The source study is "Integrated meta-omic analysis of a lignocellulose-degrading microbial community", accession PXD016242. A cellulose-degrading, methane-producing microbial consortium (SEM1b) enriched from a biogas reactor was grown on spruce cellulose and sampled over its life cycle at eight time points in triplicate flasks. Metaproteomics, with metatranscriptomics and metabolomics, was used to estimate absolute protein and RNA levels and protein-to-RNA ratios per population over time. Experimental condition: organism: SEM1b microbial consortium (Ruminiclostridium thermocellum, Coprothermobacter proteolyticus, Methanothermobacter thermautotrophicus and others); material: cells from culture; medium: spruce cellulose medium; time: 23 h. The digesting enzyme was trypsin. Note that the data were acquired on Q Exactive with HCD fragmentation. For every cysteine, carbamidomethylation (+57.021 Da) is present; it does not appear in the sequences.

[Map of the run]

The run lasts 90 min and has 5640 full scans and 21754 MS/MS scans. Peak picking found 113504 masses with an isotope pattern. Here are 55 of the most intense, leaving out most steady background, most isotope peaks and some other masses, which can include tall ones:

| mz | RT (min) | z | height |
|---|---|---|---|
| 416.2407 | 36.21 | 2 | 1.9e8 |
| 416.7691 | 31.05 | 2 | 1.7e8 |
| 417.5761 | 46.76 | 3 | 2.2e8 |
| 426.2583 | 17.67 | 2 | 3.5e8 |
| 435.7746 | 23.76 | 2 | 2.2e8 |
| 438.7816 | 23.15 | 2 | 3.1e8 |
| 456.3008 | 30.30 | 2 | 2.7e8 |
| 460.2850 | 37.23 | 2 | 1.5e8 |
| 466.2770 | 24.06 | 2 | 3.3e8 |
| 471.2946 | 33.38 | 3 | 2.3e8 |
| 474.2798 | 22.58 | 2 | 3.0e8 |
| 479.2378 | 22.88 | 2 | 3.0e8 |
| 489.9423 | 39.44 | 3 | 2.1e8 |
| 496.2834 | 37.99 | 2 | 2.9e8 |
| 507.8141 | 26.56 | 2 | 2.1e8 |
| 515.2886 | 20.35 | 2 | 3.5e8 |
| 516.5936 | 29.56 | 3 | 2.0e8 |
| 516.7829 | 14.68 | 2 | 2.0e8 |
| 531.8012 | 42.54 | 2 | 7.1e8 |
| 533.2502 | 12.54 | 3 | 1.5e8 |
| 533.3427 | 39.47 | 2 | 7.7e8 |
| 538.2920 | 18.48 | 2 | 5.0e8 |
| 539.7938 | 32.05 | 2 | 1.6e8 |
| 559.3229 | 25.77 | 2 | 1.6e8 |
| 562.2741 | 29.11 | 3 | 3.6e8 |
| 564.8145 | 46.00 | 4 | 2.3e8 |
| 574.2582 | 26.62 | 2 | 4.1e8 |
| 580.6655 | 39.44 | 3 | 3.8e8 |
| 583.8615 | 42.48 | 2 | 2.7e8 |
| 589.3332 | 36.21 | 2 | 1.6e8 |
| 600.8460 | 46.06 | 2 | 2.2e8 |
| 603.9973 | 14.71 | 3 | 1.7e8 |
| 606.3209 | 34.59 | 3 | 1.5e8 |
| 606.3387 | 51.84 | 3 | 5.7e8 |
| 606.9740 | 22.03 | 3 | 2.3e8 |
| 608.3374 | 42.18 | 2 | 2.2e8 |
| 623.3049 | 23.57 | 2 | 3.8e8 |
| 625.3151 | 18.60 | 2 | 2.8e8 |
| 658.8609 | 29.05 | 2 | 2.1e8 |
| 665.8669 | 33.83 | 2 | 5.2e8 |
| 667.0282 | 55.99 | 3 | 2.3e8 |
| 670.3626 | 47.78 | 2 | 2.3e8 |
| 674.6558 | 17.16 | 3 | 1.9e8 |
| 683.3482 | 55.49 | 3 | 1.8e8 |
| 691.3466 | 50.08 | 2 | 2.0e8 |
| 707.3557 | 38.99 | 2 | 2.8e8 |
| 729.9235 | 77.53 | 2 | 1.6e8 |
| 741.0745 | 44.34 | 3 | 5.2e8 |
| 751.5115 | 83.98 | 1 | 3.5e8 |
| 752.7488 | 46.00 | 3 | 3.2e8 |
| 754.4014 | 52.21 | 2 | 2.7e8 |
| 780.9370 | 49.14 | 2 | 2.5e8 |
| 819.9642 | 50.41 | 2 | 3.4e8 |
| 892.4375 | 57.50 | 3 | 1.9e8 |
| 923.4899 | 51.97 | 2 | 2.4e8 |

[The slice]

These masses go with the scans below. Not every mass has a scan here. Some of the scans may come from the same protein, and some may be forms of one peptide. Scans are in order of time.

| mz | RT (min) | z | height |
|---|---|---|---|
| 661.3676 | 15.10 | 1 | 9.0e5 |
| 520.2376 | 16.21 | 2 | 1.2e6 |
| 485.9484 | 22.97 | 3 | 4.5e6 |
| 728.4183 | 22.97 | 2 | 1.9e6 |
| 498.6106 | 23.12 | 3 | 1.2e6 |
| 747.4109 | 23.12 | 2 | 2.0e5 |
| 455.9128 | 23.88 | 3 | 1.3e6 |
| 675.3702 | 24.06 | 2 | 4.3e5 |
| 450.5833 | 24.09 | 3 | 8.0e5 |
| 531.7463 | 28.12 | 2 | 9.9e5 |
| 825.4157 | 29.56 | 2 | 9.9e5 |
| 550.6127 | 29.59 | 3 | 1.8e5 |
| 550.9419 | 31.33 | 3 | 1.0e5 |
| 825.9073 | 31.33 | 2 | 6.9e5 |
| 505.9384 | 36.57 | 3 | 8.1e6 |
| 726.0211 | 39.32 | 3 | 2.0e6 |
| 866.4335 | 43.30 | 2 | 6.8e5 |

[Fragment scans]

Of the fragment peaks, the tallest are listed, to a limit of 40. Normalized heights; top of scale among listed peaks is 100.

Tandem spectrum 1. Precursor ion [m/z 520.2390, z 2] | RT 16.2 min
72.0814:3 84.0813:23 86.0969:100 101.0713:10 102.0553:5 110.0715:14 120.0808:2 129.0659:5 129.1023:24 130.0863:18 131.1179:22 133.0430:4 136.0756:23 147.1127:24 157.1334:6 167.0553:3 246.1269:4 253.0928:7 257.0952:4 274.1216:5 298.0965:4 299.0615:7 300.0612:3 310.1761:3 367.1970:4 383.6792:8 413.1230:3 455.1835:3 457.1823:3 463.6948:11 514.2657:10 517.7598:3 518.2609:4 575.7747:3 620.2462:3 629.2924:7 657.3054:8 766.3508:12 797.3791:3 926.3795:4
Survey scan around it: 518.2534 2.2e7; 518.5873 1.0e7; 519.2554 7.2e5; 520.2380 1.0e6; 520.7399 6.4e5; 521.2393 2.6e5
Sequence: LCHDFGYK, probability 99%
Protein: Histidine--tRNA ligase (hisS, A3DF35, Acetivibrio thermocellus)
Assigned peaks: immonium K-NH3 (84.0813) | immonium L/I (86.0969) | immonium H (110.0715) | immonium F (120.0808) | y1-H2O (129.1023) | y1-NH3 (130.0863) | immonium C(cam) (133.0430) | immonium Y (136.0756) | y1 (147.1127) | a2 (246.1269) | internal HD (253.0928) | b2 (274.1216) | internal CH (298.0965) | y2 (310.1761) | y3 (367.1970) | y6²⁺ (383.6792) | internal CHD (413.1230) | y7-NH3²⁺ (455.1835) | internal HDFG (457.1823) | y7²⁺ (463.6948) | y4 (514.2657) | y5 (629.2924) | y6 (766.3508) | y7 (926.3795)

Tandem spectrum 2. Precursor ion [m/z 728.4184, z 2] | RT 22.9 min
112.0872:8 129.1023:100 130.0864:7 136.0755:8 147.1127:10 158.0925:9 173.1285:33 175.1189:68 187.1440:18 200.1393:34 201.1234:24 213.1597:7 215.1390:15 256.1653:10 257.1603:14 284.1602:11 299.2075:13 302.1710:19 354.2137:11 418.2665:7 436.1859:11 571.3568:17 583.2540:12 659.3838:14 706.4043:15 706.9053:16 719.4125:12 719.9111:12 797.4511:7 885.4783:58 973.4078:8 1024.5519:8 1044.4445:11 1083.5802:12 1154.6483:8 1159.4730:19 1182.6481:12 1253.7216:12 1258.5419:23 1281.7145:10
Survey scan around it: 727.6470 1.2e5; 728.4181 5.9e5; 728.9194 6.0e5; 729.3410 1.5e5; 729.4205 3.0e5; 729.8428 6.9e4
Sequence: SITLRPEGTAGVVR, probability 95%
Protein: Histidine--tRNA ligase (hisS, A3DF35, Acetivibrio thermocellus)
Assigned peaks: immonium R-NH3 (112.0872) | y1-NH3 (158.0925) | a2 (173.1285) | y1 (175.1189) | internal IT-CO (187.1440) | b2 (201.1234) | internal IT (215.1390) | internal GVV (256.1653) | y2-NH3 (257.1603) | b3-H2O (284.1602) | b3 (302.1710) | b5 (571.3568) | y7 (659.3838) | p-H2O²⁺ (719.4125) | p-NH3²⁺ (719.9111) | b7 (797.4511) | y9 (885.4783) | y10-NH3 (1024.5519) | b11 (1083.5802) | a12 (1154.6483) | b12 (1182.6481) | a13 (1253.7216) | b13 (1281.7145)

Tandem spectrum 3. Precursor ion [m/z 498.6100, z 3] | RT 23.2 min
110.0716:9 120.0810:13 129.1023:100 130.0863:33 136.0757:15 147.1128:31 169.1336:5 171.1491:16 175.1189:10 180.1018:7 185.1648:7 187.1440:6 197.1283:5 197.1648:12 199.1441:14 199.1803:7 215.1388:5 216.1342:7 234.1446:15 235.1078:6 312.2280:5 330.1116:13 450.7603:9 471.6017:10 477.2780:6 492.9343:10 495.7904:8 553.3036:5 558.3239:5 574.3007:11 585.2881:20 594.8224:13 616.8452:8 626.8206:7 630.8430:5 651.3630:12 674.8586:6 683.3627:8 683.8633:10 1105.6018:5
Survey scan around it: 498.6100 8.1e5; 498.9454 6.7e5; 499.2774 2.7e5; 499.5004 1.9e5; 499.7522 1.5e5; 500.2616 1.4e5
Sequence: KLM[+15.9949]DYLRPNLSK, probability 99%
Protein: Histidine--tRNA ligase (hisS, A3DF35, Acetivibrio thermocellus)
Assigned peaks: y1-H2O (129.1023) | y1-NH3 (130.0863) | immonium Y (136.0757) | y1 (147.1128) | y2-H2O (216.1342) | y2 (234.1446) | p-CH4SO³⁺ (477.2780) | p-NH3³⁺ (492.9343) | y8²⁺ (495.7904) | y9²⁺ (553.3036) | y5 (558.3239) | b9²⁺ (574.3007) | y10-CH4SO²⁺ (594.8224) | y10²⁺ (626.8206) | b10²⁺ (630.8430) | y11-CH4SO²⁺ (651.3630) | y11²⁺ (683.3627) | y11²⁺ iso1 (683.8633) | y9 (1105.6018)

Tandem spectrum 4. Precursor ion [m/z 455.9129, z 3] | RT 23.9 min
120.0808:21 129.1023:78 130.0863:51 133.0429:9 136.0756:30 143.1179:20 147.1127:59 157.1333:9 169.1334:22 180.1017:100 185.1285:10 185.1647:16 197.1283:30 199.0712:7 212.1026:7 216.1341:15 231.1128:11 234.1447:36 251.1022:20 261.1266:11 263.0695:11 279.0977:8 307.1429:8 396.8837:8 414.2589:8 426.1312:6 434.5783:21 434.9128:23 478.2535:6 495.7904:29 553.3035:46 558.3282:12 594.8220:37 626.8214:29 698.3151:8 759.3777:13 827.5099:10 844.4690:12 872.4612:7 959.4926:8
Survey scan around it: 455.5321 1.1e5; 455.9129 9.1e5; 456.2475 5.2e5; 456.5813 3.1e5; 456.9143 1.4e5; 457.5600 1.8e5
Against scan 3, the neutral mass is about 128.09 Da lighter. Recurring here: scan 3's y1, y2, y5, y8²⁺, y9²⁺ and y10²⁺.
Sequence: LM[+15.9949]DYLRPNLSK, probability 99%
Protein: Histidine--tRNA ligase (hisS, A3DF35, Acetivibrio thermocellus)
Assigned peaks: y1-H2O (129.1023) | y1-NH3 (130.0863) | immonium Y (136.0756) | y1 (147.1127) | b2-CH4SO (197.1283) | y2-H2O (216.1341) | y2 (234.1447) | b2 (261.1266) | y7²⁺ (414.2589) | internal M[+15.9949]DY (426.1312) | p-CH4SO³⁺ (434.5783) | p-CH4SO³⁺ iso1 (434.9128) | y8²⁺ (495.7904) | y9²⁺ (553.3035) | y5 (558.3282) | y10-CH4SO²⁺ (594.8220) | y10²⁺ (626.8214) | y7 (827.5099)

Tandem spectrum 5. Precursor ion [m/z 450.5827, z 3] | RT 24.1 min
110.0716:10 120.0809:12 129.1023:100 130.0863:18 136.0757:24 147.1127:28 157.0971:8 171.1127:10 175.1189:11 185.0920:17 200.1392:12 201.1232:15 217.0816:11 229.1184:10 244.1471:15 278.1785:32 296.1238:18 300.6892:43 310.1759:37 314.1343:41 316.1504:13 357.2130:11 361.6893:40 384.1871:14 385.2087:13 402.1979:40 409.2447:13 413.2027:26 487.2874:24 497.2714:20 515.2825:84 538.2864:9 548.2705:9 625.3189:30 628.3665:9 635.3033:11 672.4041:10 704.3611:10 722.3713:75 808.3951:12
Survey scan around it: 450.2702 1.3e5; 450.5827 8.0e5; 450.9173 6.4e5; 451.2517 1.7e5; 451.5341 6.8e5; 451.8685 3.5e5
Sequence: GTKDILPSEVYK, probability 99%
Protein: Histidine--tRNA ligase (hisS, A3DF35, Acetivibrio thermocellus)
Assigned peaks: y1-H2O (129.1023) | y1-NH3 (130.0863) | immonium Y (136.0757) | y1 (147.1127) | internal PS-CO (157.0971) | internal PS (185.0920) | internal DI-CO (201.1232) | internal SE (217.0816) | internal DI (229.1184) | internal PSE-H2O (296.1238) | y2 (310.1759) | internal PSE (314.1343) | internal SEV (316.1504) | internal KDI (357.2130) | y6²⁺ (361.6893) | b4-H2O (384.1871) | b4 (402.1979) | y3 (409.2447) | internal PSEV (413.2027) | a5 (487.2874) | b5-H2O (497.2714) | b5 (515.2825) | y4 (538.2864) | y5 (625.3189) | b6 (628.3665) | y6-H2O (704.3611) | y6 (722.3713)

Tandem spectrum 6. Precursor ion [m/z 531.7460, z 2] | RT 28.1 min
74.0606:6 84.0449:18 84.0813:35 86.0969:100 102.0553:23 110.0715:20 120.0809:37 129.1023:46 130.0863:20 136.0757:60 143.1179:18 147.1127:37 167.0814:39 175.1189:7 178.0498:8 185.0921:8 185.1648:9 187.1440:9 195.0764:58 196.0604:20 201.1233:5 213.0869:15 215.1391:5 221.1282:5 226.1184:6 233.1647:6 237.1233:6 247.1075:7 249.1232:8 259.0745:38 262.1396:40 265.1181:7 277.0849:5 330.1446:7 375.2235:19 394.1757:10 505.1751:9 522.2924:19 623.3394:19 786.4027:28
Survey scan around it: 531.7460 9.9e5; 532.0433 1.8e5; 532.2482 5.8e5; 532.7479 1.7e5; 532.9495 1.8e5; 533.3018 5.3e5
Sequence: EM[+15.9949]YTFLDK, probability 99%
Protein: Histidine--tRNA ligase (hisS, A3DF35, Acetivibrio thermocellus)
Assigned peaks: immonium T (74.0606) | immonium E-H2O (84.0449) | immonium K-NH3 (84.0813) | immonium L/I (86.0969) | a1 (102.0553) | immonium F (120.0809) | y1-H2O (129.1023) | y1-NH3 (130.0863) | immonium Y (136.0757) | y1 (147.1127) | b2-CH4SO (213.0869) | internal TF-CO (221.1282) | internal YT-CO (237.1233) | internal YT-H2O (247.1075) | internal TF (249.1232) | b2-H2O (259.0745) | y2 (262.1396) | internal YT (265.1181) | b2 (277.0849) | y3 (375.2235) | y4 (522.2924) | y5 (623.3394) | y6 (786.4027)

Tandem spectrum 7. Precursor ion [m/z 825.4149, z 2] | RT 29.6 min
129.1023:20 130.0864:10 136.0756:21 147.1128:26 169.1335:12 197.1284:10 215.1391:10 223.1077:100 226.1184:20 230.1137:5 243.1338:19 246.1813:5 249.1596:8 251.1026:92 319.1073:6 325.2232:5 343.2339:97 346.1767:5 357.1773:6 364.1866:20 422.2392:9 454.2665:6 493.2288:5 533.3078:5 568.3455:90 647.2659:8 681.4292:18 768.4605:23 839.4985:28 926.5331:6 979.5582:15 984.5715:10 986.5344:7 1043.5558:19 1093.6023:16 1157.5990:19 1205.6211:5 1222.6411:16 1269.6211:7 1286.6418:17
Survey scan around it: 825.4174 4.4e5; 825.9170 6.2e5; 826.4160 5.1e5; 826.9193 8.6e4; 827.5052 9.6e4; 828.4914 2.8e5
Sequence: SYIENGM[+15.9949]ASLPQPVK, probability 99%
Protein: Histidine--tRNA ligase (hisS, A3DF35, Acetivibrio thermocellus)
Assigned peaks: y1-H2O (129.1023) | y1-NH3 (130.0864) | immonium Y (136.0756) | y1 (147.1128) | internal PV-CO (169.1335) | internal PV (197.1284) | internal IE-CO (215.1391) | a2 (223.1077) | internal PQ (226.1184) | internal IE (243.1338) | y2 (246.1813) | b2 (251.1026) | internal NGM[+15.9949] (319.1073) | y3-H2O (325.2232) | y3 (343.2339) | b3-H2O (346.1767) | internal IEN (357.1773) | b3 (364.1866) | internal PQPV (422.2392) | y4-NH3 (454.2665) | b4 (493.2288) | y5 (568.3455) | b6-NH3 (647.2659) | y6 (681.4292) | y7 (768.4605) | y8 (839.4985) | y10-CH4SO (979.5582) | y9 (986.5344) | y10 (1043.5558) | y11-CH4SO (1093.6023) | y11 (1157.5990) | y12-CH4SO (1222.6411) | y12-NH3 (1269.6211) | y12 (1286.6418)

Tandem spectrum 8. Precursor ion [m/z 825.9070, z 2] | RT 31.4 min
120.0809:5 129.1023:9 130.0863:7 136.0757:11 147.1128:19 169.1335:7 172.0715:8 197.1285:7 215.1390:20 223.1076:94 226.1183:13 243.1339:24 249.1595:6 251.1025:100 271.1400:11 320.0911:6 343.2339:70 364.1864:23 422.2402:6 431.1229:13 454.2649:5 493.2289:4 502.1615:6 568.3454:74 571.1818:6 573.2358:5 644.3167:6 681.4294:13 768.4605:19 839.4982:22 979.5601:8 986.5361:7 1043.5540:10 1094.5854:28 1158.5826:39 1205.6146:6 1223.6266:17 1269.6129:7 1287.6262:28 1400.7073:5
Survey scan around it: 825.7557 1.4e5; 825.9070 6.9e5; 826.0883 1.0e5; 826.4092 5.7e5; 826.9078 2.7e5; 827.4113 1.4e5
Against scan 7, the neutral mass is about 0.98 Da heavier. Recurring here: that scan's y1, y3, y5, y6, y7, y8, y9 and y10. Shifted by that mass: scan 7's y11 to 1158.5826, y12 to 1287.6262.
Sequence: SYIEN[+0.9840]GM[+15.9949]ASLPQPVK, probability 99%
Protein: Histidine--tRNA ligase (hisS, A3DF35, Acetivibrio thermocellus)
Assigned peaks: y1-H2O (129.1023) | y1-NH3 (130.0863) | immonium Y (136.0757) | y1 (147.1128) | internal PV-CO (169.1335) | internal PV (197.1285) | internal IE-CO (215.1390) | a2 (223.1076) | internal PQ (226.1183) | internal IE (243.1339) | b2 (251.1025) | internal N[+0.9840]GM[+15.9949] (320.0911) | y3 (343.2339) | b3 (364.1864) | internal PQPV (422.2402) | y4-NH3 (454.2649) | b4 (493.2289) | y5 (568.3454) | y12²⁺ (644.3167) | y6 (681.4294) | y7 (768.4605) | y8 (839.4982) | y10-CH4SO (979.5601) | y9 (986.5361) | y10 (1043.5540) | y11-CH4SO (1094.5854) | y11 (1158.5826) | y12-CH4SO (1223.6266) | y12-H2O (1269.6129) | y12 (1287.6262) | y13 (1400.7073)

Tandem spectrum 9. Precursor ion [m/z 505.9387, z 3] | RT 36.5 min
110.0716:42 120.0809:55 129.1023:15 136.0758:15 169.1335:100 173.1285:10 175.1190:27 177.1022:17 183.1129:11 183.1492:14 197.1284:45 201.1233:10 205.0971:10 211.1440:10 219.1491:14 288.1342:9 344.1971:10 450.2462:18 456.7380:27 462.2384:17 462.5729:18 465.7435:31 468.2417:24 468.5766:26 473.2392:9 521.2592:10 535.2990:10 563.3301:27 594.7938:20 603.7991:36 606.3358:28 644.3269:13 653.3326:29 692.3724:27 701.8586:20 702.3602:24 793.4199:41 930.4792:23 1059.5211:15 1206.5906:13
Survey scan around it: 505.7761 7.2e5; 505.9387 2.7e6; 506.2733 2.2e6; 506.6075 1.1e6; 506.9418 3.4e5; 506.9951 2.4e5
Sequence: IPVFEHTELFQR, probability 99%
Protein: Histidine--tRNA ligase (hisS, A3DF35, Acetivibrio thermocellus)
Assigned peaks: immonium H (110.0716) | immonium F (120.0809) | internal PV-CO (169.1335) | y1 (175.1190) | a2 (183.1492) | internal PV (197.1284) | b2 (211.1440) | internal PVF (344.1971) | y3 (450.2462) | y7-H2O²⁺ (456.7380) | y7²⁺ (465.7435) | y11³⁺ (468.2417) | y11³⁺ iso1 (468.5766) | internal PVFE (473.2392) | y8-H2O²⁺ (521.2592) | y4 (563.3301) | y9-H2O²⁺ (594.7938) | y9²⁺ (603.7991) | y10-H2O²⁺ (644.3269) | y10²⁺ (653.3326) | y5 (692.3724) | y11²⁺ (701.8586) | y11²⁺ iso1 (702.3602) | y6 (793.4199) | y7 (930.4792) | y8 (1059.5211) | y9 (1206.5906)

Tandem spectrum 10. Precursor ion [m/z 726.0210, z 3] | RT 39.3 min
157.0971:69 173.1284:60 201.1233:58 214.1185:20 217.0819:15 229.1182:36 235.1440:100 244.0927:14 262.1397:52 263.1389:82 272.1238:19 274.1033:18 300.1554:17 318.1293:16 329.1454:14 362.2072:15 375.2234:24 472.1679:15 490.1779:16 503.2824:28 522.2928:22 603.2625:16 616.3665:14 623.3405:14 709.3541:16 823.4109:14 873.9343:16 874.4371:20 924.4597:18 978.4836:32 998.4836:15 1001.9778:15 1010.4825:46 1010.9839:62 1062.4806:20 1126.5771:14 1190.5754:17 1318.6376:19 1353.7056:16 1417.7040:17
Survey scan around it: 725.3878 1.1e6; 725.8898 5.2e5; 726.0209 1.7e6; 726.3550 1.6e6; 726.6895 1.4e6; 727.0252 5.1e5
Against scan 6, this peptide measures about 1113.56 Da heavier. Shared peaks include that scan's y2, y3, y4 and y5.
Sequence: GVGDTTDIVQKEM[+15.9949]YTFLDK, probability 99%
Protein: Histidine--tRNA ligase (hisS, A3DF35, Acetivibrio thermocellus)
Assigned peaks: b2 (157.0971) | b3 (214.1185) | y2 (262.1397) | internal VGD (272.1238) | internal GDT (274.1033) | internal DTT (318.1293) | b4 (329.1454) | internal TFL (362.2072) | y3 (375.2234) | y4 (522.2928) | y5 (623.3405) | y11²⁺ (709.3541) | y13²⁺ (823.4109) | y14²⁺ (873.9343) | y14²⁺ iso1 (874.4371) | y15²⁺ (924.4597) | y17-CH4SO²⁺ (978.4836) | y8-CH4SO (998.4836) | y17-NH3²⁺ (1001.9778) | y17²⁺ (1010.4825) | y17²⁺ iso1 (1010.9839) | y8 (1062.4806) | y9-CH4SO (1126.5771) | y9 (1190.5754) | y10 (1318.6376) | y11-CH4SO (1353.7056) | y11 (1417.7040)

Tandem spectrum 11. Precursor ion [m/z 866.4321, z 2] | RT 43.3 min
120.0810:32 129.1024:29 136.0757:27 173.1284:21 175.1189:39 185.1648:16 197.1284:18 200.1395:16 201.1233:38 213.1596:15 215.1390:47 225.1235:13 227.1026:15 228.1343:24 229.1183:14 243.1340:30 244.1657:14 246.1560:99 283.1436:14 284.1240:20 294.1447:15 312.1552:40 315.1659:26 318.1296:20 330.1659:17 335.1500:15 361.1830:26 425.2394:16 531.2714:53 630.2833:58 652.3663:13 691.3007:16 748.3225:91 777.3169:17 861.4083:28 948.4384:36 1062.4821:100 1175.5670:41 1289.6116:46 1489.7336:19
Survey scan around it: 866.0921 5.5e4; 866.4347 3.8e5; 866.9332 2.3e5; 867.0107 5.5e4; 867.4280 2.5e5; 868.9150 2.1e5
Sequence: EISLNINSIGCPVCR, probability 99%
Protein: Histidine--tRNA ligase (hisS, A3DF35, Acetivibrio thermocellus)
Assigned peaks: internal IS-CO (173.1284) | y1 (175.1189) | internal PV (197.1284) | internal LN-CO (200.1395) | internal IS (201.1233) | a2 (215.1390) | b2-H2O (225.1235) | internal LN (228.1343) | b2 (243.1340) | b3-H2O (312.1552) | internal SLN (315.1659) | b3 (330.1659) | y2 (335.1500) | b4-H2O (425.2394) | y4 (531.2714) | b6-H2O (652.3663) | y5 (691.3007) | y6 (748.3225) | y7 (861.4083) | y8 (948.4384) | y9 (1062.4821) | y10 (1175.5670) | y11 (1289.6116) | y13 (1489.7336)

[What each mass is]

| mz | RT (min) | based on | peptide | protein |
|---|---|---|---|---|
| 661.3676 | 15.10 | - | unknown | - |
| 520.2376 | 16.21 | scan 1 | LCHDFGYK | hisS |
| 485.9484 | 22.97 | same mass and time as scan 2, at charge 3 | SITLRPEGTAGVVR | hisS |
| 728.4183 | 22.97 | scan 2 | SITLRPEGTAGVVR | hisS |
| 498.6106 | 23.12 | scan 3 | KLM[+15.9949]DYLRPNLSK | hisS |
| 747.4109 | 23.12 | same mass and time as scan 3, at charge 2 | KLM[+15.9949]DYLRPNLSK | hisS |
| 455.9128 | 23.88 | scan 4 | LM[+15.9949]DYLRPNLSK | hisS |
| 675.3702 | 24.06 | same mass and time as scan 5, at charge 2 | GTKDILPSEVYK | hisS |
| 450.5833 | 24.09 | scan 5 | GTKDILPSEVYK | hisS |
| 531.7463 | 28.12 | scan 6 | EM[+15.9949]YTFLDK | hisS |
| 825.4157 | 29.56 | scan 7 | SYIENGM[+15.9949]ASLPQPVK | hisS |
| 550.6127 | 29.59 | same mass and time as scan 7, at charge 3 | SYIENGM[+15.9949]ASLPQPVK | hisS |
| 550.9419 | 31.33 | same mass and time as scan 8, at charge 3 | SYIEN[+0.9840]GM[+15.9949]ASLPQPVK | hisS |
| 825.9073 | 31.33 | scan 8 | SYIEN[+0.9840]GM[+15.9949]ASLPQPVK | hisS |
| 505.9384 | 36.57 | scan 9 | IPVFEHTELFQR | hisS |
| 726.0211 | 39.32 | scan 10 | GVGDTTDIVQKEM[+15.9949]YTFLDK | hisS |
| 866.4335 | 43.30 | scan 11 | EISLNINSIGCPVCR | hisS |

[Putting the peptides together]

- Scans 1, 2, 3, 4, 5, 6, 7, 8, 9, 10 and 11: 10 peptides of Histidine--tRNA ligase (hisS, A3DF35, Acetivibrio thermocellus). These scans cover residues 8-19, 30-37, 41-71, 75-103, 158-172 and 178-189 of its 417 residues.